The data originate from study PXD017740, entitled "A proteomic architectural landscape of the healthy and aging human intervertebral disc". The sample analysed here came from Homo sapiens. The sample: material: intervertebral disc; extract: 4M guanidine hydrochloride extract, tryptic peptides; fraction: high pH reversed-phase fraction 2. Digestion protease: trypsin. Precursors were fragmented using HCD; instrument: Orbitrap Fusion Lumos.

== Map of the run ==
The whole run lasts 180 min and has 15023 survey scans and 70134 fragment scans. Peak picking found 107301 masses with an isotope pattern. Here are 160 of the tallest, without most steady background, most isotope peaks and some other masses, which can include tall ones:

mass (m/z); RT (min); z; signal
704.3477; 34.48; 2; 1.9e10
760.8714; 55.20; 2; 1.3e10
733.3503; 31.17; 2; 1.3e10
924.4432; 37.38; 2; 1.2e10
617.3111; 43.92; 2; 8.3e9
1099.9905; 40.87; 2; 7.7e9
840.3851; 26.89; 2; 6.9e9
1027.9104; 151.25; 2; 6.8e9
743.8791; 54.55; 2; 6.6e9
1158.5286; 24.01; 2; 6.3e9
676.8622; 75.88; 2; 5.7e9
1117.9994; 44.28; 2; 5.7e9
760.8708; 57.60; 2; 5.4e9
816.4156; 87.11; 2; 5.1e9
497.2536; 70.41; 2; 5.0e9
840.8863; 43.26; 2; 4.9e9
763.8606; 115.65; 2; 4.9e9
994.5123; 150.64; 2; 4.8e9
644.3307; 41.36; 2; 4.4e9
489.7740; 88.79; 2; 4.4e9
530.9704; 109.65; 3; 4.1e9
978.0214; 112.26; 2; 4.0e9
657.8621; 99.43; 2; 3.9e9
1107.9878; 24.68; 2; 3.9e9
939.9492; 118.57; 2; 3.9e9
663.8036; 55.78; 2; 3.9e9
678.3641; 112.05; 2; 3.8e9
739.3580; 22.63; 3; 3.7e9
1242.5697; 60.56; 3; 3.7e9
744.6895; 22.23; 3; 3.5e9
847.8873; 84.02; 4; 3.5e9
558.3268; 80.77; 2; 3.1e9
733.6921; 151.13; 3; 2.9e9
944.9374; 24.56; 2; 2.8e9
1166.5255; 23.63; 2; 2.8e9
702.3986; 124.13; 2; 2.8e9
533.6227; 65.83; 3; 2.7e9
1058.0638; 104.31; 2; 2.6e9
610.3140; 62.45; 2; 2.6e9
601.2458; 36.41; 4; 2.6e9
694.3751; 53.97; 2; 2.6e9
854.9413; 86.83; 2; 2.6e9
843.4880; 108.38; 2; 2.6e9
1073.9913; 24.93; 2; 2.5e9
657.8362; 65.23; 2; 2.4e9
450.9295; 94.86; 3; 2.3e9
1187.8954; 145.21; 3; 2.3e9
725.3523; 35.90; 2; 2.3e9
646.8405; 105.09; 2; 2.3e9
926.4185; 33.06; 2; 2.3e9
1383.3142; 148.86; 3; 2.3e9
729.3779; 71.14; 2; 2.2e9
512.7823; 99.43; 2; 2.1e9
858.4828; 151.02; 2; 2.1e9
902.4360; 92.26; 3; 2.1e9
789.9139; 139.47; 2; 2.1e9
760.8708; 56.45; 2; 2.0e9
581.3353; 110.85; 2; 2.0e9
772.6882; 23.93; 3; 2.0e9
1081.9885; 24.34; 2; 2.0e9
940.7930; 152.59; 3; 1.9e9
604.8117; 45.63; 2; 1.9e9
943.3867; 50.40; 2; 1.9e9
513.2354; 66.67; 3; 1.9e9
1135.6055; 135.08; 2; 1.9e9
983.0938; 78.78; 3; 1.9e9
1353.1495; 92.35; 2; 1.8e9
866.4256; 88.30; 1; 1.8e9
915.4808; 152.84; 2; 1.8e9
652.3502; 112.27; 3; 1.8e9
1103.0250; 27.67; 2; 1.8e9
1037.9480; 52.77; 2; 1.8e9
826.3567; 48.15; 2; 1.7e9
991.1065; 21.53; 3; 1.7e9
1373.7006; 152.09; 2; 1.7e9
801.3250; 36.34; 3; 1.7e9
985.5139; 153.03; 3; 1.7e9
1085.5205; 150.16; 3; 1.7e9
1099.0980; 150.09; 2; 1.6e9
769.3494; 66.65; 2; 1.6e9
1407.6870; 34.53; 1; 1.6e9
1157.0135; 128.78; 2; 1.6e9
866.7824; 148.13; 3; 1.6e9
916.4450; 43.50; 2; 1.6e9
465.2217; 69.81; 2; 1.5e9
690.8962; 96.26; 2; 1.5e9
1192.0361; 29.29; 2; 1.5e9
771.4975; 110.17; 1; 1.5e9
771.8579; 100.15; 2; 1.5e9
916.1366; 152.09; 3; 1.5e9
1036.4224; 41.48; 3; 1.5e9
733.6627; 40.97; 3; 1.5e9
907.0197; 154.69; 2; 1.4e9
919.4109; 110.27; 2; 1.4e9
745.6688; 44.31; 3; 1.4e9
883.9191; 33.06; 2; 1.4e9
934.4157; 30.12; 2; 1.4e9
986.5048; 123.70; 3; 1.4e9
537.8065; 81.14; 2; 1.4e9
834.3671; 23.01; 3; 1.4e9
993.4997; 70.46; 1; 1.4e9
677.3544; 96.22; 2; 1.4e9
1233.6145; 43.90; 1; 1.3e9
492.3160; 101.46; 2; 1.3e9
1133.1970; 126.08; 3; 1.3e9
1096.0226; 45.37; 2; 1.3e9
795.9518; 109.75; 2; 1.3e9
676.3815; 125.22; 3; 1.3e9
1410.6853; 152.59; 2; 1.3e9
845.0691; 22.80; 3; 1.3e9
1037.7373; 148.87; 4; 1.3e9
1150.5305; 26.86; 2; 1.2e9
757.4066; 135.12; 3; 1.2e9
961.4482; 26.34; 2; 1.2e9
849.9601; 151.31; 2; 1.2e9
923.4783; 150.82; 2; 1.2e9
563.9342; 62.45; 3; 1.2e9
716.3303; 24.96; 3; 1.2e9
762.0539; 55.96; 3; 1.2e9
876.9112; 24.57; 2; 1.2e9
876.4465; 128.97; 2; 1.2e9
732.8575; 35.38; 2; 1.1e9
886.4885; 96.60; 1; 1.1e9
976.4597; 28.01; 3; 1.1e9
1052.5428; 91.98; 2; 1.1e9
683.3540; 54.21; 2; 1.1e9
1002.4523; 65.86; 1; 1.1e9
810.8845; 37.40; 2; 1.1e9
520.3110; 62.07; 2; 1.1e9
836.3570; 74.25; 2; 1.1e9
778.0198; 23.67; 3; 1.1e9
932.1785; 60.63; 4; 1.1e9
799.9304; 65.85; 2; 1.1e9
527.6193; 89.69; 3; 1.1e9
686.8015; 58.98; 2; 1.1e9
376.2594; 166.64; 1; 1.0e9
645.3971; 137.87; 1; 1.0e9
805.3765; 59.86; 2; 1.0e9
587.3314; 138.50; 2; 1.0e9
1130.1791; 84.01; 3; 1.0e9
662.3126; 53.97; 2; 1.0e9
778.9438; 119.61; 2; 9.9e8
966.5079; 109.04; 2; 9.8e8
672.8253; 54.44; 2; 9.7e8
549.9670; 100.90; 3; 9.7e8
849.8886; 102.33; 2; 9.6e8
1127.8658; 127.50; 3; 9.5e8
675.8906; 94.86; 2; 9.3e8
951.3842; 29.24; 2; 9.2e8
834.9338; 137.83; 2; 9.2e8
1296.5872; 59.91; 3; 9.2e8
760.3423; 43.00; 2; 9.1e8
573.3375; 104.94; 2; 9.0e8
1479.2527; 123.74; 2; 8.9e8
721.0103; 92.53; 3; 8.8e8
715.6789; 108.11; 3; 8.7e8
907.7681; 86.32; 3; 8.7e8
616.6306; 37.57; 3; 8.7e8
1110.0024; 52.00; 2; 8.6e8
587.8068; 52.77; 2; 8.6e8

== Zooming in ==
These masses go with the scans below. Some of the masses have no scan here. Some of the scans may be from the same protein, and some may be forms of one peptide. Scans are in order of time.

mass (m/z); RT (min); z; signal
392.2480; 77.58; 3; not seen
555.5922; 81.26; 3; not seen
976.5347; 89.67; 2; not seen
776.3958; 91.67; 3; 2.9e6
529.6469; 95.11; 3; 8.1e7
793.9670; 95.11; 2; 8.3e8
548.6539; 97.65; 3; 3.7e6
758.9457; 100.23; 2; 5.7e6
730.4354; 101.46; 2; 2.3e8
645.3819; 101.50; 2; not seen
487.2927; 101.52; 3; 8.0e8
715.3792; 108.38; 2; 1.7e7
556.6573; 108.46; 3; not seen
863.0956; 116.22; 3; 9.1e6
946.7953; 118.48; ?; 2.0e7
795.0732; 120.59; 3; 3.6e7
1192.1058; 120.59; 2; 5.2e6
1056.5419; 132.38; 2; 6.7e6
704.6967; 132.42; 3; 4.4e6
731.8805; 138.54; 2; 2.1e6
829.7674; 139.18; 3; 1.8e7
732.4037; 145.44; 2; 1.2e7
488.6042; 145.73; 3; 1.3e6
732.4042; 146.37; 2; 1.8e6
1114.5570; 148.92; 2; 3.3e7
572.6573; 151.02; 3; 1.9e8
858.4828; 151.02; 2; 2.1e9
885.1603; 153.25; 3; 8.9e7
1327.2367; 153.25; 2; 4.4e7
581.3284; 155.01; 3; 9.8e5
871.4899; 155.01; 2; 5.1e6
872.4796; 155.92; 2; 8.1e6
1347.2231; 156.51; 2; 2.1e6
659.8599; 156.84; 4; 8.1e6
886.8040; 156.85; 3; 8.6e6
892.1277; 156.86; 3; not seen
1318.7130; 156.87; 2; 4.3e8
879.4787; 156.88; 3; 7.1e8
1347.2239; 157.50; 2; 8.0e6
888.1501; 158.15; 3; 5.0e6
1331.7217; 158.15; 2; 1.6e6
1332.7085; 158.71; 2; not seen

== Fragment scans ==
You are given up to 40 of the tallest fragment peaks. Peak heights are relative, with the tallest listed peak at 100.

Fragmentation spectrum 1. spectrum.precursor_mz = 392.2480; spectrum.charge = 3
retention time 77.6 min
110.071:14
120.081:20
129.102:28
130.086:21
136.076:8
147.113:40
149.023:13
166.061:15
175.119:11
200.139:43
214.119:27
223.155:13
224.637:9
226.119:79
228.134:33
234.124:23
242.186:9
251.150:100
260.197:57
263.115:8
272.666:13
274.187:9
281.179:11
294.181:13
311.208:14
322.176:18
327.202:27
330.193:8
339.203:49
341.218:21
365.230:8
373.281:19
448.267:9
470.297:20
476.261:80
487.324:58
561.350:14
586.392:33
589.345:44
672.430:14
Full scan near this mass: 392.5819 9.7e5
Peak annotations:
  147.113 y1
  260.197 y2
  373.281 y3
  487.324 y4
  586.392 y5
  251.150 b2
  476.261 b4
  589.345 b5
  129.102 y1-H2O
  130.086 y1-NH3
  242.186 y2-H2O
  470.297 y4-NH3
  330.193 b3-H2O
  223.155 a2
  448.267 a4
  561.350 a5
  200.139 int(NL-CO)
  214.119 int(VN)
  226.119 int(PQ)
  228.134 int(NL)
  327.202 int(IVN)
  339.203 int(PQI)
  341.218 int(QIV)
  110.071 immonium H
Possible identities:
#1 LHPQIVNLLK [99%]

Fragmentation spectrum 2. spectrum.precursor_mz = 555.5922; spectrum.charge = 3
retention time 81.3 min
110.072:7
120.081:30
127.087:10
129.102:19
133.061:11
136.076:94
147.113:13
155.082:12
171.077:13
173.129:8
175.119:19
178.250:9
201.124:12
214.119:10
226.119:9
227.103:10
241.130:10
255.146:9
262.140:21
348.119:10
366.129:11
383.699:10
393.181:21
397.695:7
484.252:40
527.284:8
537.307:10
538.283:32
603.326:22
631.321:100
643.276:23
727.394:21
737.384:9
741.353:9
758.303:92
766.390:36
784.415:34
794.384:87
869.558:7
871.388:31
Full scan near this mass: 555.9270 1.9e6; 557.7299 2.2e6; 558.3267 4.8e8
Peak annotations:
  147.113 y1
  262.140 y2
  393.181 y3
  643.276 y5
  758.303 y6
  871.388 y7
  484.252 b4
  631.321 b5
  794.384 b6
  397.695 b6++
  129.102 y1-H2O
  241.130 b2-NH3
  603.326 a5
  766.390 a6
  227.103 int(PE)
  348.119 int(N[Deamidated]SY-H2O)
  366.129 int(N[Deamidated]SY)
  120.081 immonium F
  136.076 immonium Y
Possible identities:
#1 TRPEFYLN[Deamidated]SYMN[Deamidated]K [99%]

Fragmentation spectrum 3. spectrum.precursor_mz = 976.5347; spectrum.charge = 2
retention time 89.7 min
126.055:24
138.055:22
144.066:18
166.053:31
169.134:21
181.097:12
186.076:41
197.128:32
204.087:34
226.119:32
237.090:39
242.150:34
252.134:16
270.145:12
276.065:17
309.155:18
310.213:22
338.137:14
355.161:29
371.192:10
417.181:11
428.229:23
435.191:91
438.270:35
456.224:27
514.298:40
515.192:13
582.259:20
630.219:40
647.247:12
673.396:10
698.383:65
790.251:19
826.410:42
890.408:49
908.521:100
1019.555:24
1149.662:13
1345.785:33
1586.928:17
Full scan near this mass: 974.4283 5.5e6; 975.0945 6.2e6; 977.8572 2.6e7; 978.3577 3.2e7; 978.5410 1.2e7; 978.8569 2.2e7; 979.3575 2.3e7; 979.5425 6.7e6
Peak annotations: nothing assigned
Possible identities: no confident match

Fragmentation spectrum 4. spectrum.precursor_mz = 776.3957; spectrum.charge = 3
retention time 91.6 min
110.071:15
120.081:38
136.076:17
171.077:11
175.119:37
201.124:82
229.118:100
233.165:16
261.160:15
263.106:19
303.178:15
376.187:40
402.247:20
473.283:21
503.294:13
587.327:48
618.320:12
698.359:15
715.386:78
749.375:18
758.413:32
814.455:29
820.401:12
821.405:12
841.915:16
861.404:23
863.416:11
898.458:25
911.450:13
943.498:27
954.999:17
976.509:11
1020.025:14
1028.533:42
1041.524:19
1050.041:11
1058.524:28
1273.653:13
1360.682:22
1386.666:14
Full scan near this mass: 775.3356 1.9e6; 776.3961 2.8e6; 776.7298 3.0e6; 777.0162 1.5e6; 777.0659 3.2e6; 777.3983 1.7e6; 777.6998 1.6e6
Peak annotations: nothing assigned
Possible identities: not identified

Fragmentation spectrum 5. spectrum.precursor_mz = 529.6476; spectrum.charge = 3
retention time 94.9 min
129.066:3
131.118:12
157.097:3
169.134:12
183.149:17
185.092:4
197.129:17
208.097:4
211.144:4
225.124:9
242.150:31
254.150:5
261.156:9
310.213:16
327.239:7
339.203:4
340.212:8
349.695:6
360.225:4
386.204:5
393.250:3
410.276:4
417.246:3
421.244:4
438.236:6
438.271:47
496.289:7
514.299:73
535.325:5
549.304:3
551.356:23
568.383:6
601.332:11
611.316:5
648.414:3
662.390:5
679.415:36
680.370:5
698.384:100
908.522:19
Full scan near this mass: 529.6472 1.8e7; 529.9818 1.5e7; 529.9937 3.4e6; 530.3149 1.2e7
Peak annotations:
  261.156 y3
  360.225 y4
  417.246 y5
  514.299 y6
  601.332 y7
  698.384 y8
  349.695 y8++
  908.522 y10
  242.150 b2
  339.203 b3
  438.271 b4
  551.356 b5
  679.415 b6
  680.370 y8-H2O
  225.124 b2-NH3
  421.244 b4-NH3
  662.390 b6-NH3
  410.276 a4
  157.097 int(GV)
  169.134 int(PV-CO)
  183.149 int(PL-CO)
  185.092 int(PS)
  197.129 int(PV)
  211.144 int(PL)
  254.150 int(PGV)
  310.213 int(PVL)
  438.236 int(PSPGV)
  535.325 int(PVLQP)
  549.304 int(PLPSPG)
Possible identities:
#1 LQPVLQPLPSPGVGGK [99%]

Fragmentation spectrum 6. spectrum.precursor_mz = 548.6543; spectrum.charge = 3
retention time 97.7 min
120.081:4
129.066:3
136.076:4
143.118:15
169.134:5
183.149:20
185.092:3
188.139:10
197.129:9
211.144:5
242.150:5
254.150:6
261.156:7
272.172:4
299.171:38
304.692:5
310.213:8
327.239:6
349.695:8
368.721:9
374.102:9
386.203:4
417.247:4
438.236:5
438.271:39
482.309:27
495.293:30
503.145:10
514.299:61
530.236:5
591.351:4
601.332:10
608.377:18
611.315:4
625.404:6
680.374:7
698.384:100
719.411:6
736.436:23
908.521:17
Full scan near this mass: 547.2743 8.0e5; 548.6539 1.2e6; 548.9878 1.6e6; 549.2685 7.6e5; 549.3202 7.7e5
Compared with scan 5, the neutral mass is about 57.02 Da heavier. Shared peaks include scan 5's y3, y5, y6, y7, y8, y8++ and y10. Moved by the same mass: that scan's b2 to 299.171, b4 to 495.293, b5 to 608.377, b6 to 736.436.
Peak annotations:
  261.156 y3
  417.247 y5
  514.299 y6
  601.332 y7
  698.384 y8
  349.695 y8++
  908.521 y10
  299.171 b2
  495.293 b4
  608.377 b5
  736.436 b6
  680.374 y8-H2O
  591.351 b5-NH3
  719.411 b6-NH3
  143.118 a1
  169.134 int(PV-CO)
  183.149 int(PL-CO)
  185.092 int(PS)
  197.129 int(PV)
  211.144 int(PL)
  242.150 int(LQ)
  254.150 int(PGV)
  310.213 int(PVL)
  438.236 int(PSPGV)
  438.271 int(QPVL)
Possible identities:
#1 [Carbamidomethyl]-LQPVLQPLPSPGVGGK [65%]
#2 something unlisted [35%]

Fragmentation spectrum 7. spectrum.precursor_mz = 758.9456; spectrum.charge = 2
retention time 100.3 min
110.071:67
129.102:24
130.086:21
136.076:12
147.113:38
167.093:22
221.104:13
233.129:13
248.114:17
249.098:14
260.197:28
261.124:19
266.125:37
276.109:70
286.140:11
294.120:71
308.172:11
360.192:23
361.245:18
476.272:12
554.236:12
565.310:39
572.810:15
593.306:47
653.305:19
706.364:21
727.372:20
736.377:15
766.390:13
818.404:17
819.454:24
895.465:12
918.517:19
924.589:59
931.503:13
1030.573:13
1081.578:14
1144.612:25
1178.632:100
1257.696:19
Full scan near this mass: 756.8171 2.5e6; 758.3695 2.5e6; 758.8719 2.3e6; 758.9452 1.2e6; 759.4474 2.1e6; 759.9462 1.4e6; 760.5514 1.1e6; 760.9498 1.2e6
Compared with scan 1, the neutral mass is about 342.15 Da heavier. Shared peaks include that scan's y1 and y2. Moved by the same mass: that scan's b2 to 593.306 (b5 here), b5 to 931.503 (b8 here).
Peak annotations:
  147.113 y1
  260.197 y2
  924.589 y8
  286.140 b3
  593.306 b5
  931.503 b8
  1030.573 b9
  1144.612 b10
  572.810 b10++
  1257.696 b11
  129.102 y1-H2O
  130.086 y1-NH3
  565.310 a5
  110.071 immonium H
Possible identities:
#1 IGDLH[Carbamidomethyl]PQIVNLLK [75%]
#2 something unlisted [25%]

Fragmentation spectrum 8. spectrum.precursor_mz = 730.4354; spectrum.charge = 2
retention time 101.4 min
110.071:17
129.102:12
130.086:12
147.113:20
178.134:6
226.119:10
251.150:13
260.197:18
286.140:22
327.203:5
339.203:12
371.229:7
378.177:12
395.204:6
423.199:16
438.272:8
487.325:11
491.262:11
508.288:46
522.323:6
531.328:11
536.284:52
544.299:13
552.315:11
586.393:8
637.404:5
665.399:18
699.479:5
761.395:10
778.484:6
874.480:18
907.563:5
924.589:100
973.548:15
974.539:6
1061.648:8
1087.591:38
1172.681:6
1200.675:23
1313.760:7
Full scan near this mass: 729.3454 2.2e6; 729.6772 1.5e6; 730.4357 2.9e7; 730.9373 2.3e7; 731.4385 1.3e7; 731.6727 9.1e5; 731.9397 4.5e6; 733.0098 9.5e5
Relative to scan 1, this peptide measures about 285.13 Da heavier. Shared peaks include scan 1's y1, y2, y4 and y5. Moved by the same mass: scan 1's b2 to 536.284 (b5 here), b4 to 761.395 (b7 here), b5 to 874.480 (b8 here).
Peak annotations:
  147.113 y1
  260.197 y2
  487.325 y4
  586.393 y5
  699.479 y6
  924.589 y8
  1061.648 y9
  531.328 y9++
  286.140 b3
  536.284 b5
  761.395 b7
  874.480 b8
  973.548 b9
  1087.591 b10
  544.299 b10++
  1200.675 b11
  1313.760 b12
  129.102 y1-H2O
  130.086 y1-NH3
  907.563 y8-NH3
  508.288 a5
  1172.681 a11
  226.119 int(PQ)
  251.150 int(LH)
  327.203 int(IVN)
  339.203 int(PQI)
  423.199 int(GDLH)
  438.272 int(PQIV)
  552.315 int(PQIVN)
  665.399 int(PQIVNL)
  110.071 immonium H
Possible identities:
#1 IGDLHPQIVNLLK [99%]

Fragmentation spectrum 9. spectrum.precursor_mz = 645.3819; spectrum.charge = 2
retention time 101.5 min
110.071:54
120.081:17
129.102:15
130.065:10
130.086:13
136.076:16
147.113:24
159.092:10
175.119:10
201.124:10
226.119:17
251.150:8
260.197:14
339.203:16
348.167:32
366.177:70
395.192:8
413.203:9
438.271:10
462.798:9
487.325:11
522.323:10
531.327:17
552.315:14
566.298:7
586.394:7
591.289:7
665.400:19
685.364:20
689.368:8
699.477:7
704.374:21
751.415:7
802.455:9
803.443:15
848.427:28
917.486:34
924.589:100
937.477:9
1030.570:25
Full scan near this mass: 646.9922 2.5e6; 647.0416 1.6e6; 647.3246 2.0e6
Against scan 1, this peptide measures about 115.03 Da heavier. Recurring here: that scan's y1, y2, y4 and y5. Moved by the same mass: that scan's b2 to 366.177 (b3 here), b4 to 591.289 (b5 here), b5 to 704.374 (b6 here).
Peak annotations:
  147.113 y1
  260.197 y2
  487.325 y4
  586.394 y5
  699.477 y6
  924.589 y8
  462.798 y8++
  531.327 y9++
  366.177 b3
  591.289 b5
  704.374 b6
  803.443 b7
  917.486 b8
  1030.570 b9
  129.102 y1-H2O
  130.086 y1-NH3
  348.167 b3-H2O
  201.124 a2
  226.119 int(PQ)
  251.150 int(LH)
  339.203 int(PQI)
  438.271 int(PQIV)
  552.315 int(PQIVN)
  665.400 int(PQIVNL)
  110.071 immonium H
Possible identities:
#1 DLHPQIVNLLK [99%]

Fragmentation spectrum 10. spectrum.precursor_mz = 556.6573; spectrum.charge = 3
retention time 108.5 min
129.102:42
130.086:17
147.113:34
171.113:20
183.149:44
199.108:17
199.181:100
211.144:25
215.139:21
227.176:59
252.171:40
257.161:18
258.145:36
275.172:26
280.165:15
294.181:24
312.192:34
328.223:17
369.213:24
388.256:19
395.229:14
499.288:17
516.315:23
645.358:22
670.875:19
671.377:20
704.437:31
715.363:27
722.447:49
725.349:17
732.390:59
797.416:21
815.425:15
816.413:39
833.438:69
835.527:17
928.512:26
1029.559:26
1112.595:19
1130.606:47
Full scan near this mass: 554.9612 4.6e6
Peak annotations:
  147.113 y1
  275.172 y2
  388.256 y3
  516.315 y4
  645.358 y5
  732.390 y6
  833.438 y7
  1029.559 y9
  1130.606 y10
  670.875 y12++
  227.176 b2
  328.223 b3
  722.447 b7
  835.527 b8
  129.102 y1-H2O
  130.086 y1-NH3
  257.161 y2-H2O
  258.145 y2-NH3
  499.288 y4-NH3
  715.363 y6-NH3
  815.425 y7-H2O
  816.413 y7-NH3
  928.512 y8-H2O
  1112.595 y10-H2O
  704.437 b7-H2O
  199.181 a2
  171.113 int(TP-CO)
  183.149 int(PI-CO)
  199.108 int(TP)
  211.144 int(PI)
  215.139 int(LT)
  294.181 int(LTP-H2O)
  312.192 int(LTP)
  395.229 int(PITT[Dehydrated])
  671.377 y12++ isotope
Possible identities:
#1 LLTPITT[Dehydrated]LTSEQIQK [50%]
#2 LLTPITTLT[Dehydrated]SEQIQK [30%]
#3 LLTPIT[Dehydrated]TLTSEQIQK [5%]
#4 something unlisted [15%]
These differ only in where the modification sits.

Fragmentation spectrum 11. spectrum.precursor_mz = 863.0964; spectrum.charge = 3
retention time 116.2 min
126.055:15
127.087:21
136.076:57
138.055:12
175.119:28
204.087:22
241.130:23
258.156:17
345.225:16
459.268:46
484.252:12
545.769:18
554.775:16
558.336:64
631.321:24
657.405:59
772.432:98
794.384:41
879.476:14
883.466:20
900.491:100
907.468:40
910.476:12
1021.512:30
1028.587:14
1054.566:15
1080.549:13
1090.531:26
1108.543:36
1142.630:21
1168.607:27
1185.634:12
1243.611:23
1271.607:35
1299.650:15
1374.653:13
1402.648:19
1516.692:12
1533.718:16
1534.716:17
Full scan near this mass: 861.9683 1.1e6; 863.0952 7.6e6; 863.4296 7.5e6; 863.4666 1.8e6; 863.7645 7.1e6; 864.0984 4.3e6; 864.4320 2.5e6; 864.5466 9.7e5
Compared with scan 2, the neutral mass is about 922.51 Da heavier. Shared peaks include that scan's b4, b5 and b6.
Peak annotations:
  175.119 y1
  345.225 y3
  459.268 y4
  558.336 y5
  657.405 y6
  772.432 y7
  900.491 y8
  1185.634 y10
  1243.611 y20++
  258.156 b2
  484.252 b4
  631.321 b5
  794.384 b6
  907.468 b7
  1021.512 b8
  1108.543 b9
  554.775 b9++
  1271.607 b10
  1402.648 b11
  1516.692 b12
  883.466 y8-NH3
  1054.566 y9-NH3
  1168.607 y10-NH3
  1299.650 y11-NH3
  241.130 b2-NH3
  1090.531 b9-H2O
  545.769 b9-H2O++
  879.476 a7
  1080.549 a9
  1374.653 a11
  136.076 immonium Y
Possible identities:
#1 TRPEFYLNSYMNK[Carbamyl]QDVVNAVR [90%]

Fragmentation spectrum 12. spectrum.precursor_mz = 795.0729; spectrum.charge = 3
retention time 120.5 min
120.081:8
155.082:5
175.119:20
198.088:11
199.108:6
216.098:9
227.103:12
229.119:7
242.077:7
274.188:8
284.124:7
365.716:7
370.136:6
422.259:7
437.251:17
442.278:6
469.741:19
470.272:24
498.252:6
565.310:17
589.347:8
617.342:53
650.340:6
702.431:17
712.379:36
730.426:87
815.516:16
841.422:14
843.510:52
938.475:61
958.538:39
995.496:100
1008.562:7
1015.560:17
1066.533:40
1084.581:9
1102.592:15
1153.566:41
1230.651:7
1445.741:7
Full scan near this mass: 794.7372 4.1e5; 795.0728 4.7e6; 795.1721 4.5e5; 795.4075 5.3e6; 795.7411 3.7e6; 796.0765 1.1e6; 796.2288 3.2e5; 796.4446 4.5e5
Peak annotations:
  175.119 y1
  274.188 y2
  437.251 y3
  565.310 y4
  712.379 y5
  841.422 y6
  938.475 y7
  469.741 y7++
  995.496 y8
  498.252 y8++
  1066.533 y9
  1153.566 y10
  470.272 b4
  617.342 b5
  730.426 b6
  365.716 b6++
  843.510 b7
  422.259 b7++
  958.538 b8
  1015.560 b9
  1102.592 b10
  1230.651 b11
  1445.741 b14
  1084.581 b10-H2O
  650.340 b12-H2O++
  442.278 a4
  589.347 a5
  702.431 a6
  815.516 a7
  155.082 int(GP)
  198.088 int(SQ-H2O)
  199.108 int(PE-CO)
  216.098 int(SQ)
  227.103 int(PE)
  229.119 int(ID)
  284.124 int(GPE)
  120.081 immonium F
Possible identities:
#1 RDVVFLIDGSQSAGPEFQYVR [99%]

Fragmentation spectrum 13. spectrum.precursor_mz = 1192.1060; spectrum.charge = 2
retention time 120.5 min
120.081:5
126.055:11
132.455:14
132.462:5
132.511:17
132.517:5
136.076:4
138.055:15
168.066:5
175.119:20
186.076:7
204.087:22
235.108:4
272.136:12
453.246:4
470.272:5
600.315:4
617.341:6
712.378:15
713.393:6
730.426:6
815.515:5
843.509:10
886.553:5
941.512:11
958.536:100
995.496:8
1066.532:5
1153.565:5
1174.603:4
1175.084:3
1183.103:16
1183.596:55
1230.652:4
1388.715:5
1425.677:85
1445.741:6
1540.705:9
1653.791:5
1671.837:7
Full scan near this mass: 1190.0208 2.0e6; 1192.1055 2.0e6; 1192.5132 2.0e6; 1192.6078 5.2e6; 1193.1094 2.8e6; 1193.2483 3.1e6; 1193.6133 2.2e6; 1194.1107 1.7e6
Same neutral mass as scan 12, at another charge and at about the same time. The peaks in common include that scan's b8, b11, b14, y1, y5, y8, y9 and y10.
Peak annotations:
  175.119 y1
  712.378 y5
  995.496 y8
  1066.532 y9
  1153.565 y10
  1425.677 y13
  1540.705 y14
  1653.791 y15
  272.136 b2
  470.272 b4
  617.341 b5
  730.426 b6
  843.509 b7
  958.536 b8
  1230.652 b11
  1388.715 b13
  1445.741 b14
  1671.837 b16
  453.246 b4-NH3
  600.315 b5-NH3
  713.393 b6-NH3
  941.512 b8-NH3
  815.515 a7
  1183.103 parent-H2O++
  1183.596 parent-NH3++
  120.081 immonium F
  136.076 immonium Y
Possible identities:
#1 RDVVFLIDGSQSAGPEFQYVR [99%]

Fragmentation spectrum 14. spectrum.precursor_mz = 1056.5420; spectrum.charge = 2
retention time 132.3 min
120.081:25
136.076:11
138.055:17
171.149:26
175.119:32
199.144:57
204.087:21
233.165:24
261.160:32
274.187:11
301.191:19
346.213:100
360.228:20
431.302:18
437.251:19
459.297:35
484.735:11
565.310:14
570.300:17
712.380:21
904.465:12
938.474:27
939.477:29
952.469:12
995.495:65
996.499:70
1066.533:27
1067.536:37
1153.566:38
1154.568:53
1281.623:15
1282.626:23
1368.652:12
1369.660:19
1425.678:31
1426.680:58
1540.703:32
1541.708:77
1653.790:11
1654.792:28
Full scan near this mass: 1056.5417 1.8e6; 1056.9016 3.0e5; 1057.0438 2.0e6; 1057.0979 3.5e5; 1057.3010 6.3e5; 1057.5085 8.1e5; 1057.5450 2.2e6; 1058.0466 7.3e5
Relative to scan 12, the neutral mass is about 271.13 Da lighter. Shared peaks include scan 12's y2, y3, y4, y5, y7, y8, y9 and y10. Shifted by that mass: scan 12's b4 to 199.144 (b2 here), b5 to 346.213 (b3 here), b6 to 459.297 (b4 here).
Peak annotations:
  175.119 y1
  274.187 y2
  437.251 y3
  565.310 y4
  712.380 y5
  938.474 y7
  995.495 y8
  1066.533 y9
  1153.566 y10
  1281.623 y11
  1368.652 y12
  1425.678 y13
  1540.703 y14
  1653.790 y15
  199.144 b2
  346.213 b3
  459.297 b4
  171.149 a2
  431.302 a4
  233.165 int(FL-CO)
  261.160 int(FL)
  360.228 int(VFL)
  120.081 immonium F
  136.076 immonium Y
  939.477 y7 isotope
  996.499 y8 isotope
  1154.568 y10 isotope
  1369.660 y12 isotope
Possible identities:
#1 VVFLIDGSQSAGPEFQYVR [99%]

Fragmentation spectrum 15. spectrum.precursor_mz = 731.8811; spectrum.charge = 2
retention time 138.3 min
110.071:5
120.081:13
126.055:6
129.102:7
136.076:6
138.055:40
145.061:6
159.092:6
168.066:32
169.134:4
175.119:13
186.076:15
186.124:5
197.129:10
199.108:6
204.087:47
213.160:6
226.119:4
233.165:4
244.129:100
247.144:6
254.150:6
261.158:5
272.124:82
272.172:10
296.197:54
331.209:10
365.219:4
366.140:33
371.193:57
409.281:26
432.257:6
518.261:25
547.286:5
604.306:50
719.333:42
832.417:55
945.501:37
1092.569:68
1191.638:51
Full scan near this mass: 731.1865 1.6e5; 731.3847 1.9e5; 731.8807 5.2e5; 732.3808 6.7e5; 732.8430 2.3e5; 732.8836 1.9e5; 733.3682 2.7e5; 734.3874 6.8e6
Peak annotations:
  175.119 y1
  331.209 y3
  547.286 y5
  604.306 y6
  719.333 y7
  832.417 y8
  945.501 y9
  1092.569 y10
  1191.638 y11
  272.124 b2
  371.193 b3
  518.261 b4
  145.061 a1
  244.129 a2
  233.165 int(FL-CO)
  247.144 int(VF)
  261.158 int(FL)
  120.081 immonium F
Possible identities:
#1 [Carbamidomethyl]-DVVFLLDGSEGVR [70%]
#2 something unlisted [30%]

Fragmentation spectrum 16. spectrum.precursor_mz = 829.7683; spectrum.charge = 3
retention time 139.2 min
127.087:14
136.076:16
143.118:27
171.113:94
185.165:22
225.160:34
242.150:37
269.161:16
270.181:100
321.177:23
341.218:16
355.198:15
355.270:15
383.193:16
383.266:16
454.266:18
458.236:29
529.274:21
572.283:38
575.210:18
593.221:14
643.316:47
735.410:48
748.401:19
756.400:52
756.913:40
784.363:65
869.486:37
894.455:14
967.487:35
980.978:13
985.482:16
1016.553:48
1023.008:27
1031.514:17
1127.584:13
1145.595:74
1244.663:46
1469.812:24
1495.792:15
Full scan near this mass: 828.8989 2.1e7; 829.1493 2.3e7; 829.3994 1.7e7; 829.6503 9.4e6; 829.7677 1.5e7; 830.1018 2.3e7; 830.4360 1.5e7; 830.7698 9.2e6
Peak annotations: nothing assigned
Possible identities: no reliable match

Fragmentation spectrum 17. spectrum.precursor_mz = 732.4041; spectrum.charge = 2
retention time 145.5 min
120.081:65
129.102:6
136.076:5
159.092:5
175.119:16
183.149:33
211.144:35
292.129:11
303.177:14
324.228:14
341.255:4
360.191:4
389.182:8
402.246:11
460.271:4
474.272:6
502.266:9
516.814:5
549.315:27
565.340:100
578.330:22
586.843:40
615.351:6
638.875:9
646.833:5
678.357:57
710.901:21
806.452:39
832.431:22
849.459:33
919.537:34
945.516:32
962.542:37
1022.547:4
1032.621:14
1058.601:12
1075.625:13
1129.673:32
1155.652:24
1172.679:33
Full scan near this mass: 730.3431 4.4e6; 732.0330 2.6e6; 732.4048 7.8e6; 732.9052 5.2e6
Peak annotations:
  175.119 y1
  303.177 y2
  402.246 y3
  549.315 y4
  678.357 y5
  849.459 y6
  962.542 y7
  1075.625 y8
  1172.679 y9
  586.843 y9++
  292.129 b3
  389.182 b4
  502.266 b5
  615.351 b6
  832.431 y6-NH3
  945.516 y7-NH3
  1058.601 y8-NH3
  1155.652 y9-NH3
  578.330 y9-NH3++
  474.272 a5
  183.149 int(PL-CO)
  211.144 int(PL)
  324.228 int(PLL)
  120.081 immonium F
Possible identities:
#1 SGFPLLK[Carbamyl]EFVQR [90%]

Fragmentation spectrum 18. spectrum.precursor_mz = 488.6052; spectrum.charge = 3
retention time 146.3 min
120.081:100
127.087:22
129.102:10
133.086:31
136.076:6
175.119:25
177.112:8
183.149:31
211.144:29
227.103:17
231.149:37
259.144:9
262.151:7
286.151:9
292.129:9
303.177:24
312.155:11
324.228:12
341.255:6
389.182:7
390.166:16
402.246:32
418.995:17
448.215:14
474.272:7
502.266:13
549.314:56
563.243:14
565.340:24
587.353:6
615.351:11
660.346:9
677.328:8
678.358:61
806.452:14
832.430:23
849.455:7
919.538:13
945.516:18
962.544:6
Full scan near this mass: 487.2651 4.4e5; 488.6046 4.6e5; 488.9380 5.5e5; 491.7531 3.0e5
Same neutral mass as scan 17, in a different charge state. Recurring here: scan 17's b6, y1, y2, y3, y4, y5, y6 and y7.
Peak annotations:
  175.119 y1
  303.177 y2
  402.246 y3
  549.314 y4
  678.358 y5
  849.455 y6
  962.544 y7
  292.129 b3
  389.182 b4
  502.266 b5
  615.351 b6
  286.151 y2-NH3
  660.346 y5-H2O
  832.430 y6-NH3
  945.516 y7-NH3
  474.272 a5
  587.353 a6
  183.149 int(PL-CO)
  211.144 int(PL)
  324.228 int(PLL)
  120.081 immonium F
Possible identities:
#1 SGFPLLK[Carbamyl]EFVQR [90%]

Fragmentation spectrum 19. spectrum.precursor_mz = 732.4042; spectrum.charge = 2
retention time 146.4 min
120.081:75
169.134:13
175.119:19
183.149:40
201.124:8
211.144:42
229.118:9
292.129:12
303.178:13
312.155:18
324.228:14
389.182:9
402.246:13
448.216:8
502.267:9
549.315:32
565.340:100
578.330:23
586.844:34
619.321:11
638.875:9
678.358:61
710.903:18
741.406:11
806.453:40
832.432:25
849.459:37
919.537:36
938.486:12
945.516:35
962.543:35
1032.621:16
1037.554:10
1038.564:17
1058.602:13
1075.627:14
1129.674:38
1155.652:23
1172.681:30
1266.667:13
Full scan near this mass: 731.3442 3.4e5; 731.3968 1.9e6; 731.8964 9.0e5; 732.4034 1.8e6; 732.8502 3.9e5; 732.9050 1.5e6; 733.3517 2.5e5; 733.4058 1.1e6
Same neutral mass as scan 18, in a different charge state and at about the same time. The peaks in common include scan 18's b5, y1, y2, y3, y4, y5, y6 and y7.
Peak annotations:
  175.119 y1
  303.178 y2
  402.246 y3
  549.315 y4
  678.358 y5
  849.459 y6
  962.543 y7
  1075.627 y8
  1172.681 y9
  586.844 y9++
  292.129 b3
  389.182 b4
  502.267 b5
  832.432 y6-NH3
  945.516 y7-NH3
  1058.602 y8-NH3
  1155.652 y9-NH3
  578.330 y9-NH3++
  183.149 int(PL-CO)
  211.144 int(PL)
  324.228 int(PLL)
  120.081 immonium F
Possible identities:
#1 SGFPLLK[Carbamyl]EFVQR [90%]

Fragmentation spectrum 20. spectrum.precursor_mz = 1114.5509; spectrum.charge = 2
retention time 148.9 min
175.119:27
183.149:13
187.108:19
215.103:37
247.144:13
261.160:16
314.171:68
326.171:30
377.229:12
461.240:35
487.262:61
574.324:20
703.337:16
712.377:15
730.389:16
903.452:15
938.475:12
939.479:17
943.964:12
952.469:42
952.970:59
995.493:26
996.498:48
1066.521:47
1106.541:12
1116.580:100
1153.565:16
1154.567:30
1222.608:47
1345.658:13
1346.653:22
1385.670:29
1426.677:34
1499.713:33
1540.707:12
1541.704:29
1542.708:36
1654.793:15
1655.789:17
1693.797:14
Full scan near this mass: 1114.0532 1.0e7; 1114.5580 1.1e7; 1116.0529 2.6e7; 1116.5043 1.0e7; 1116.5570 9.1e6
Compared with scan 14, this peptide measures about 116.02 Da heavier. The peaks in common include that scan's y1, y5, y7, y8 and y10.
Peak annotations:
  175.119 y1
  712.377 y5
  938.475 y7
  995.493 y8
  1153.565 y10
  215.103 b2
  314.171 b3
  461.240 b4
  574.324 b5
  187.108 a2
Possible identities:
#1 DVVFLIDGSQ[Deamidated]SAGPEFQYVR [90%]

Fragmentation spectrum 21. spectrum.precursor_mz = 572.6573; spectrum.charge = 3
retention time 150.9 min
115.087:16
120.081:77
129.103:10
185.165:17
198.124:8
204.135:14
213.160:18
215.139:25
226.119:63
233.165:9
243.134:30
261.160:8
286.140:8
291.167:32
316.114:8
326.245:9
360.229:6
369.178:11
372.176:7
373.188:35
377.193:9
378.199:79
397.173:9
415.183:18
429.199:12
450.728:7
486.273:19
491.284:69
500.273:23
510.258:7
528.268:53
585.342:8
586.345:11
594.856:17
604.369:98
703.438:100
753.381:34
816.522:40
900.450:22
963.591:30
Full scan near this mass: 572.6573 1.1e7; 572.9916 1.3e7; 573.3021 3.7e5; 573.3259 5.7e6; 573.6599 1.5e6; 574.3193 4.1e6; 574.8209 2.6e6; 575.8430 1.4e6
Peak annotations:
  204.135 y2
  291.167 y3
  378.199 y4
  491.284 y5
  604.369 y6
  703.438 y7
  816.522 y8
  963.591 y9
  594.856 y11++
  243.134 b2
  372.176 b3
  429.199 b4
  528.268 b5
  753.381 b7
  900.450 b8
  129.103 y1-H2O
  510.258 b5-H2O
  215.139 a2
  500.273 a5
  185.165 int(LV-CO)
  198.124 int(PQ-CO)
  213.160 int(LV)
  226.119 int(PQ)
  233.165 int(FL-CO)
  261.160 int(FL)
  286.140 int(EGV)
  316.114 int(EEG)
  326.245 int(LVL)
  360.229 int(FLV)
  373.188 int(PQF)
  415.183 int(EEGV)
  486.273 int(PQFL)
  585.342 int(PQFLV)
  120.081 immonium F
Possible identities:
#1 IEEGVPQFLVLISSGK [99%]

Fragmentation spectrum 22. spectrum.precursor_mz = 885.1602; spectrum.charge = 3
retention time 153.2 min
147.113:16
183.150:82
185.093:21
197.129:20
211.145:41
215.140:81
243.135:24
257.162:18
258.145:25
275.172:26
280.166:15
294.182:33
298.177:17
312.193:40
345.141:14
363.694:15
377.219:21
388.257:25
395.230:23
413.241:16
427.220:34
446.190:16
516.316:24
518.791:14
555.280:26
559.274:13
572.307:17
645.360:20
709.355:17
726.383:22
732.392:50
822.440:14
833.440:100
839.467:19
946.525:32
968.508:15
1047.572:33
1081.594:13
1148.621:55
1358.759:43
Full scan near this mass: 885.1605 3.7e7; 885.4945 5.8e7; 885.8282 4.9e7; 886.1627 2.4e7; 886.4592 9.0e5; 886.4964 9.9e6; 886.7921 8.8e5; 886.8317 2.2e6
Peak annotations:
  147.113 y1
  275.172 y2
  388.257 y3
  516.316 y4
  645.360 y5
  732.392 y6
  833.440 y7
  946.525 y8
  1047.572 y9
  1148.621 y10
  1358.759 y12
  243.135 b2
  427.220 b4
  968.508 b8
  1081.594 b9
  257.162 y2-H2O
  258.145 y2-NH3
  215.140 a2
  312.193 a3
  183.150 int(LP-CO)
  185.093 int(PS)
  211.145 int(LP)
  280.166 int(LPS-H2O)
  298.177 int(LPS)
  345.141 int(SEQ)
  413.241 int(TPIT)
  446.190 int(TSEQ)
  555.280 int(PSLEQ)
  726.383 int(PSLEQK[Carbamyl])
Possible identities:
#1 ELPSLEQK[Carbamyl]LLTPITTLTSEQIQK [90%]

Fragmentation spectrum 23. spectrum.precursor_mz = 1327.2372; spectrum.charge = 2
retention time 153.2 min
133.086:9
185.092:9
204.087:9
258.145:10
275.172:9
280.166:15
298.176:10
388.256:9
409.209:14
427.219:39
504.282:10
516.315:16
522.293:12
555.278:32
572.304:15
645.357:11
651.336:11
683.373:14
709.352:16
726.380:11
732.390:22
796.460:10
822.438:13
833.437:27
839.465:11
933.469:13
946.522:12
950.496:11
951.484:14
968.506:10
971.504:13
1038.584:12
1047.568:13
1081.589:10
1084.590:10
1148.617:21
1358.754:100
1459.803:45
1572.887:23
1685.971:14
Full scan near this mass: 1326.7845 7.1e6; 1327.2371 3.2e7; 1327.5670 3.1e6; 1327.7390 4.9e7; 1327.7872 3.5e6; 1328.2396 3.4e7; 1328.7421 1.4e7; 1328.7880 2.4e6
Same neutral mass as scan 22, in a different charge state and at about the same time. Recurring here: scan 22's y4, y5, y6, y7, y8, y9, y10 and y12.
Peak annotations:
  275.172 y2
  388.256 y3
  516.315 y4
  645.357 y5
  732.390 y6
  833.437 y7
  946.522 y8
  1047.568 y9
  1148.617 y10
  1358.754 y12
  1459.803 y13
  1572.887 y14
  1685.971 y15
  427.219 b4
  968.506 b8
  1081.589 b9
  258.145 y2-NH3
  409.209 b4-H2O
  522.293 b5-H2O
  651.336 b6-H2O
  950.496 b8-H2O
  951.484 b8-NH3
  185.092 int(PS)
  280.166 int(LPS-H2O)
  298.176 int(LPS)
  555.278 int(PSLEQ)
  726.380 int(PSLEQK[Carbamyl])
Possible identities:
#1 ELPSLEQK[Carbamyl]LLTPITTLTSEQIQK [90%]

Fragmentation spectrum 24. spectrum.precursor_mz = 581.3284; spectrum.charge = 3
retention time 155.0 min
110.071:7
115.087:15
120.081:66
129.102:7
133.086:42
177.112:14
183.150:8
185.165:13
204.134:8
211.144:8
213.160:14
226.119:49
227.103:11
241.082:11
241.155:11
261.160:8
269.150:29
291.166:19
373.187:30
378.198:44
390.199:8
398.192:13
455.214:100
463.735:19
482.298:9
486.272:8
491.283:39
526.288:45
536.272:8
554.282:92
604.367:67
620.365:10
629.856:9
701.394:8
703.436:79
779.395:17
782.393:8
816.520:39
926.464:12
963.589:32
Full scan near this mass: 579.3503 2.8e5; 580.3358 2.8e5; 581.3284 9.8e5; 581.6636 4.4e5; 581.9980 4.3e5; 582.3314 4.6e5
Relative to scan 21, the neutral mass is about 26.01 Da heavier. The peaks in common include scan 21's y2, y3, y4, y5, y6, y7, y8 and y9. Shifted by that mass: that scan's b2 to 269.150, b3 to 398.192, b4 to 455.214, b5 to 554.282, b7 to 779.395.
Peak annotations:
  204.134 y2
  291.166 y3
  378.198 y4
  491.283 y5
  604.367 y6
  703.436 y7
  816.520 y8
  963.589 y9
  482.298 y9++
  269.150 b2
  398.192 b3
  455.214 b4
  554.282 b5
  779.395 b7
  926.464 b8
  129.102 y1-H2O
  536.272 b5-H2O
  241.155 a2
  526.288 a5
  185.165 int(LV-CO)
  213.160 int(LV)
  226.119 int(PQ)
  261.160 int(FL)
  373.187 int(PQF)
  486.272 int(PQFL)
  120.081 immonium F
Possible identities:
#1 [Delta:H(2)C(2)]-IEEGVPQFLVLISSGK [85%]
#2 something unlisted [15%]

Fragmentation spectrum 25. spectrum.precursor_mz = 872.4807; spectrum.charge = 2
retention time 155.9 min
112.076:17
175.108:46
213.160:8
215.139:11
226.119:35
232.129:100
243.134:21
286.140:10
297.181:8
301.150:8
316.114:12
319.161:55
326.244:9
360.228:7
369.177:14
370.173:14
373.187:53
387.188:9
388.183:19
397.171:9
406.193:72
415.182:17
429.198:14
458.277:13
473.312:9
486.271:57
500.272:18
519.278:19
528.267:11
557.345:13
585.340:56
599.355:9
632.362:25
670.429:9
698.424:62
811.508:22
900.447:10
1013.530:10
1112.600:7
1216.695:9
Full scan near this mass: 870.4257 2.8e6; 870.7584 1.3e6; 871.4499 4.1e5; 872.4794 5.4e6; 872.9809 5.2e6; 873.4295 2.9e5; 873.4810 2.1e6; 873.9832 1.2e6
Peak annotations: nothing assigned
Possible identities: no reliable match

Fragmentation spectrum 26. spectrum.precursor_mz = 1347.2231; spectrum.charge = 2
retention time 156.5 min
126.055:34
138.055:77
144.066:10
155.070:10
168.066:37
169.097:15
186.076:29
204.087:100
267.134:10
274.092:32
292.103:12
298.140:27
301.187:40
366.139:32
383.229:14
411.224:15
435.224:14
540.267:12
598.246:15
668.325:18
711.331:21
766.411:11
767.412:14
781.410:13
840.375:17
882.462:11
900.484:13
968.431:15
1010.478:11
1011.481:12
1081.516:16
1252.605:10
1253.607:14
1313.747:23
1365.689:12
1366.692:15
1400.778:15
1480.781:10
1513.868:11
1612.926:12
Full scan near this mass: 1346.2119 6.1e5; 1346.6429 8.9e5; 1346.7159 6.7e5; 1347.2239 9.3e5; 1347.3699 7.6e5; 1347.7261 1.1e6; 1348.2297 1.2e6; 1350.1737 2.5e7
Peak annotations:
  301.187 y2
  1313.747 y12
  1400.778 y13
  1513.868 y14
  1612.926 y15
  598.246 b6
  711.331 b7
  840.375 b8
  968.431 b9
  1081.516 b10
  298.140 int(PAE)
  411.224 int(PAEL)
  540.267 int(PAELE)
  668.325 int(PAELEQ)
Possible identities:
#1 NADPAELEQIVLSPAFILAAESLPK[Carbamidomethyl] [30%]
#2 something unlisted [70%]

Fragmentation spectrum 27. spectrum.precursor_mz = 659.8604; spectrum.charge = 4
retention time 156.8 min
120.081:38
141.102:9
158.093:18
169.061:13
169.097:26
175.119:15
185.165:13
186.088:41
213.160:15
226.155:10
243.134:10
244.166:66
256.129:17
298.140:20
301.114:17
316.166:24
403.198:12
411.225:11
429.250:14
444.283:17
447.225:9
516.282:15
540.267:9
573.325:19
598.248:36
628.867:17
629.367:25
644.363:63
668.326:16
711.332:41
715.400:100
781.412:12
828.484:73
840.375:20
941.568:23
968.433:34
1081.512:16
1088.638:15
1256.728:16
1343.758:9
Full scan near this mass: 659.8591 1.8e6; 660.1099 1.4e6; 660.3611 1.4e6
Peak annotations:
  244.166 y2
  444.283 y4
  573.325 y5
  644.363 y6
  715.400 y7
  828.484 y8
  941.568 y9
  1088.638 y10
  1256.728 y12
  628.867 y12++
  1343.758 y13
  186.088 b2
  301.114 b3
  598.248 b6
  711.332 b7
  840.375 b8
  968.433 b9
  1081.512 b10
  226.155 y2-H2O
  169.061 b2-NH3
  158.093 a2
  141.102 int(PA-CO)
  169.097 int(PA)
  185.165 int(IV-CO)
  213.160 int(IV)
  243.134 int(EL)
  256.129 int(SPA)
  298.140 int(PAE)
  316.166 int(PAF)
  403.198 int(SPAF)
  411.225 int(PAEL)
  429.250 int(PAFI)
  540.267 int(PAELE)
  668.326 int(PAELEQ)
  120.081 immonium F
  629.367 y12++ isotope
Possible identities:
#1 NADPAELEQIVLSPAFILAAESLPK [99%]

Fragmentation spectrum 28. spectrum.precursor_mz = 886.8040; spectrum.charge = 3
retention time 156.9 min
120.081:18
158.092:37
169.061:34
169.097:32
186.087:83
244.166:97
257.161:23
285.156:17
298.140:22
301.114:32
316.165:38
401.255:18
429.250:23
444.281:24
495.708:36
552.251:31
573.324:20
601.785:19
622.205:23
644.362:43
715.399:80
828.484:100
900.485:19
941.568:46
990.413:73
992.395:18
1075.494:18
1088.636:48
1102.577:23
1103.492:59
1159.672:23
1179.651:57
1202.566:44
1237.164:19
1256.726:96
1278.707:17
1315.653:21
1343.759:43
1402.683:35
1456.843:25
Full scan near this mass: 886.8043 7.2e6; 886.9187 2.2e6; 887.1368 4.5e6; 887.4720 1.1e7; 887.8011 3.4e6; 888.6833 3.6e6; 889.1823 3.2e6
Relative to scan 27, the neutral mass is about 21.98 Da heavier. Shared peaks include that scan's y5, y6, y7, y8, y9, y10, y12 and y13. Shifted by that mass: scan 27's b9 to 990.413, b10 to 1103.492.
Peak annotations:
  244.166 y2
  444.281 y4
  573.324 y5
  644.362 y6
  715.399 y7
  828.484 y8
  941.568 y9
  1088.636 y10
  1159.672 y11
  1256.726 y12
  1343.759 y13
  1456.843 y14
  1179.651 y22++
  1237.164 y23++
  186.087 b2
  301.114 b3
  990.413 b9
  1103.492 b10
  1202.566 b11
  1315.653 b12
  1402.683 b13
  169.061 b2-NH3
  158.092 a2
  169.097 int(PA)
  298.140 int(PAE)
  316.165 int(PAF)
  429.250 int(PAFI)
  120.081 immonium F
Possible identities:
#1 NADPAELEQIVLSPAFILAAESLPK with a sodium ion in place of a proton (+21.982 Da); the site is not settled [90%]

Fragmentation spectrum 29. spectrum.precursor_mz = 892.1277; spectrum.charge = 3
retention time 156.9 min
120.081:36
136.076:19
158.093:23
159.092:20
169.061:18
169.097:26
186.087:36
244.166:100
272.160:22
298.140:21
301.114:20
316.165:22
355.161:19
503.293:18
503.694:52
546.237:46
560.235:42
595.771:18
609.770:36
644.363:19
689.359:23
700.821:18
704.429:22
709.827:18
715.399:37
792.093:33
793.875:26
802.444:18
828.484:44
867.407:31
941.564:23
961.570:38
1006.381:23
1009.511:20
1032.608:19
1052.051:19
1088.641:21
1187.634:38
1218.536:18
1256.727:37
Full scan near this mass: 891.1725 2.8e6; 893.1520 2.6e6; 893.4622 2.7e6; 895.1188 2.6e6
Peak annotations:
  244.166 y2
  644.363 y6
  715.399 y7
  828.484 y8
  941.564 y9
  1088.641 y10
  1256.727 y12
  1187.634 y22++
  792.093 y22+++
  186.087 b2
  301.114 b3
  1006.381 b9
  1218.536 b11
  169.061 b2-NH3
  158.093 a2
  169.097 int(PA)
  298.140 int(PAE)
  316.165 int(PAF)
  355.161 int(ADPA)
  120.081 immonium F
Possible identities:
#1 NADPAELEQIVLSPAFILAAESLPK with a calcium ion in place of two protons (+37.947 Da); the site is not settled [40%]
#2 something unlisted [60%]

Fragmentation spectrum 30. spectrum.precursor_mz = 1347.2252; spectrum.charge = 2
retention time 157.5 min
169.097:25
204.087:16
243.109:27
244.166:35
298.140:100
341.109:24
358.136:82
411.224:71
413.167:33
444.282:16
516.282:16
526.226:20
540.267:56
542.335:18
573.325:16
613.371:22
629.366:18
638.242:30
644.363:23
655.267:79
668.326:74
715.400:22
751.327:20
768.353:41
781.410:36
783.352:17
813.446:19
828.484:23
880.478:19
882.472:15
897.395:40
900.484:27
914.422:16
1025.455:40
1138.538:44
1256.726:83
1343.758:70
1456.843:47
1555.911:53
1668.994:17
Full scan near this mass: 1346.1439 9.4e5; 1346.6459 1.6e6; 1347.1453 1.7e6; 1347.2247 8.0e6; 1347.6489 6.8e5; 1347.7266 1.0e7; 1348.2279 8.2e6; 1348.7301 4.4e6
Relative to scan 27, this peptide measures about 57.02 Da heavier. The peaks in common include that scan's y2, y4, y5, y6, y7, y8, y12 and y13. Shifted by that mass: that scan's b2 to 243.109, b3 to 358.136, b6 to 655.267, b7 to 768.353, b8 to 897.395.
Peak annotations:
  244.166 y2
  444.282 y4
  573.325 y5
  644.363 y6
  715.400 y7
  828.484 y8
  1256.726 y12
  1343.758 y13
  1456.843 y14
  1555.911 y15
  1668.994 y16
  243.109 b2
  358.136 b3
  526.226 b5
  655.267 b6
  768.353 b7
  897.395 b8
  1025.455 b9
  1138.538 b10
  341.109 b3-NH3
  638.242 b6-NH3
  751.327 b7-NH3
  169.097 int(PA)
  298.140 int(PAE)
  411.224 int(PAEL)
  413.167 int(DPAE)
  540.267 int(PAELE)
  542.335 int(PAFIL)
  613.371 int(PAFILA)
  668.326 int(PAELEQ)
Possible identities:
#1 [Carbamidomethyl]-NADPAELEQIVLSPAFILAAESLPK [70%]
#2 something unlisted [30%]

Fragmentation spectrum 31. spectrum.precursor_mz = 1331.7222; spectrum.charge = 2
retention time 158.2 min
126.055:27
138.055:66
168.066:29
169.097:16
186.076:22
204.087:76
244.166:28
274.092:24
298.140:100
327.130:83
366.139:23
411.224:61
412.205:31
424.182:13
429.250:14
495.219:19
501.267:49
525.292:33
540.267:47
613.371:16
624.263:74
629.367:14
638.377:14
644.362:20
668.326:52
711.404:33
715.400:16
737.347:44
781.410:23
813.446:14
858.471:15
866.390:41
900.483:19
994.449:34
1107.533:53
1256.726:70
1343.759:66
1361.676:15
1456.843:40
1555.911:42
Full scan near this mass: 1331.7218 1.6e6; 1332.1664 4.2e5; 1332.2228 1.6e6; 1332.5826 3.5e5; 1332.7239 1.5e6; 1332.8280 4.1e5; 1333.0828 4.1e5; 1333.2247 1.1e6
Relative to scan 27, this peptide measures about 26.02 Da heavier. Shared peaks include that scan's y2, y6, y7, y12 and y13. Moved by the same mass: scan 27's b3 to 327.130, b6 to 624.263, b7 to 737.347, b8 to 866.390, b9 to 994.449.
Peak annotations:
  244.166 y2
  644.362 y6
  715.400 y7
  1256.726 y12
  1343.759 y13
  1456.843 y14
  1555.911 y15
  327.130 b3
  424.182 b4
  495.219 b5
  624.263 b6
  737.347 b7
  866.390 b8
  994.449 b9
  1107.533 b10
  169.097 int(PA)
  298.140 int(PAE)
  411.224 int(PAEL)
  429.250 int(PAFI)
  540.267 int(PAELE)
  613.371 int(PAFILA)
  668.326 int(PAELEQ)
Possible identities:
#1 [Delta:H(2)C(2)]-NADPAELEQIVLSPAFILAAESLPK [90%]

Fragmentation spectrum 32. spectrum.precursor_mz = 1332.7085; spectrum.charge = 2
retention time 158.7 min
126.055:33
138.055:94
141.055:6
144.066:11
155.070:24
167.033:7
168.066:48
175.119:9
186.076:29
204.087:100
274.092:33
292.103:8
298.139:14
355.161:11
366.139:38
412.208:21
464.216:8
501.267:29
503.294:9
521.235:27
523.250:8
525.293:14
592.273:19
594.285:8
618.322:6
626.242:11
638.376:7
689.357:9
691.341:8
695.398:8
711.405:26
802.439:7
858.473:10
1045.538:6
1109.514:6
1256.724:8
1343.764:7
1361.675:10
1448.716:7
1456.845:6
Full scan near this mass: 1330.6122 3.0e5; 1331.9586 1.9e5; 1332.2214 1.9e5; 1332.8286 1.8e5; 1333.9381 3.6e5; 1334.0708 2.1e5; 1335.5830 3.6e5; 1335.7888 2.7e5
Peak annotations: nothing assigned
Possible identities: no peptide assigned

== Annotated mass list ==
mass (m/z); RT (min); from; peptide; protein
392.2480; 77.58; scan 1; LHPQIVNLLK; COL6A3
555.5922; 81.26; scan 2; TRPEFYLN[Deamidated]SYMN[Deamidated]K; COL6A3
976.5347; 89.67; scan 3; unknown; -
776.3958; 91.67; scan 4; unknown; -
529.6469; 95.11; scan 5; LQPVLQPLPSPGVGGK; COL6A3
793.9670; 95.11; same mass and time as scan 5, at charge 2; LQPVLQPLPSPGVGGK; COL6A3
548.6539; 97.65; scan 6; [Carbamidomethyl]-LQPVLQPLPSPGVGGK (uncertain); COL6A3, if the peptide is right
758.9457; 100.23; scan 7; IGDLH[Carbamidomethyl]PQIVNLLK (uncertain); COL6A3, if the peptide is right
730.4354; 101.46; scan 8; IGDLHPQIVNLLK; COL6A3
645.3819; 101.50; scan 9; DLHPQIVNLLK; COL6A3
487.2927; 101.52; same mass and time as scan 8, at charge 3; IGDLHPQIVNLLK; COL6A3
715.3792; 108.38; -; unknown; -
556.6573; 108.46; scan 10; LLTPITT[Dehydrated]LTSEQIQK (site uncertain); COL6A3
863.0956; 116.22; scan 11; TRPEFYLNSYMNK[Carbamyl]QDVVNAVR; COL6A3
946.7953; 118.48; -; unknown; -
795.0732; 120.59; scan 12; RDVVFLIDGSQSAGPEFQYVR; COL6A3
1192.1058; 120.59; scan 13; RDVVFLIDGSQSAGPEFQYVR; COL6A3
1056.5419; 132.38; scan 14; VVFLIDGSQSAGPEFQYVR; COL6A3
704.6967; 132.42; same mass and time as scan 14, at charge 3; VVFLIDGSQSAGPEFQYVR; COL6A3
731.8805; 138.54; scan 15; [Carbamidomethyl]-DVVFLLDGSEGVR (uncertain); COL6A3, if the peptide is right
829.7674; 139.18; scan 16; unknown; -
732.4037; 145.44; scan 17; SGFPLLK[Carbamyl]EFVQR; COL6A3
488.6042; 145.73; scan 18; SGFPLLK[Carbamyl]EFVQR; COL6A3
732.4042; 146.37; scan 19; SGFPLLK[Carbamyl]EFVQR; COL6A3
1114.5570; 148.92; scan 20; DVVFLIDGSQ[Deamidated]SAGPEFQYVR; COL6A3
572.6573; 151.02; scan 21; IEEGVPQFLVLISSGK; COL6A3
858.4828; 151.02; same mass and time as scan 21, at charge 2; IEEGVPQFLVLISSGK; COL6A3
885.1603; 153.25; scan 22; ELPSLEQK[Carbamyl]LLTPITTLTSEQIQK; COL6A3
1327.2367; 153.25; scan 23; ELPSLEQK[Carbamyl]LLTPITTLTSEQIQK; COL6A3
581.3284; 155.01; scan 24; [Delta:H(2)C(2)]-IEEGVPQFLVLISSGK; COL6A3
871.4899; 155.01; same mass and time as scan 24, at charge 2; [Delta:H(2)C(2)]-IEEGVPQFLVLISSGK; COL6A3
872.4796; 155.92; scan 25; unknown; -
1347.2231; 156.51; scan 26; NADPAELEQIVLSPAFILAAESLPK[Carbamidomethyl] (only a guess); COL6A3, if the peptide is right
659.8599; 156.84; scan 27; NADPAELEQIVLSPAFILAAESLPK; COL6A3
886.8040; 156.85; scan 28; NADPAELEQIVLSPAFILAAESLPK + a sodium ion in place of a proton (+21.982 Da) (site open); COL6A3
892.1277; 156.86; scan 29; NADPAELEQIVLSPAFILAAESLPK with a calcium ion in place of two protons (+37.947 Da) (unlocalised) (only a guess); COL6A3, if the peptide is right
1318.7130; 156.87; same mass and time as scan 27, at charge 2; NADPAELEQIVLSPAFILAAESLPK; COL6A3
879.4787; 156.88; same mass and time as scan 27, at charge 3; NADPAELEQIVLSPAFILAAESLPK; COL6A3
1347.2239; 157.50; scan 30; [Carbamidomethyl]-NADPAELEQIVLSPAFILAAESLPK (uncertain); COL6A3, if the peptide is right
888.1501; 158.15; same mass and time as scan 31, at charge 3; [Delta:H(2)C(2)]-NADPAELEQIVLSPAFILAAESLPK; COL6A3
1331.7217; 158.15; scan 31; [Delta:H(2)C(2)]-NADPAELEQIVLSPAFILAAESLPK; COL6A3
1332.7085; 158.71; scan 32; unknown; -

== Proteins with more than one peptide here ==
- Scans 1, 2, 5, 8, 9, 10, 11, 12, 13, 14, 17, 18, 19, 20, 21, 22, 23, 24, 27, 28 and 31: 14 peptides of Collagen alpha-3(VI) chain (COL6A3, P12111). These scans cover residues 977-1014, 1042-1053, 1076-1096, 1216-1252, 1332-1347 and 1396-1418 of its 3177 residues. Scans 6, 7, 15, 26, 29 and 30 may belong here too.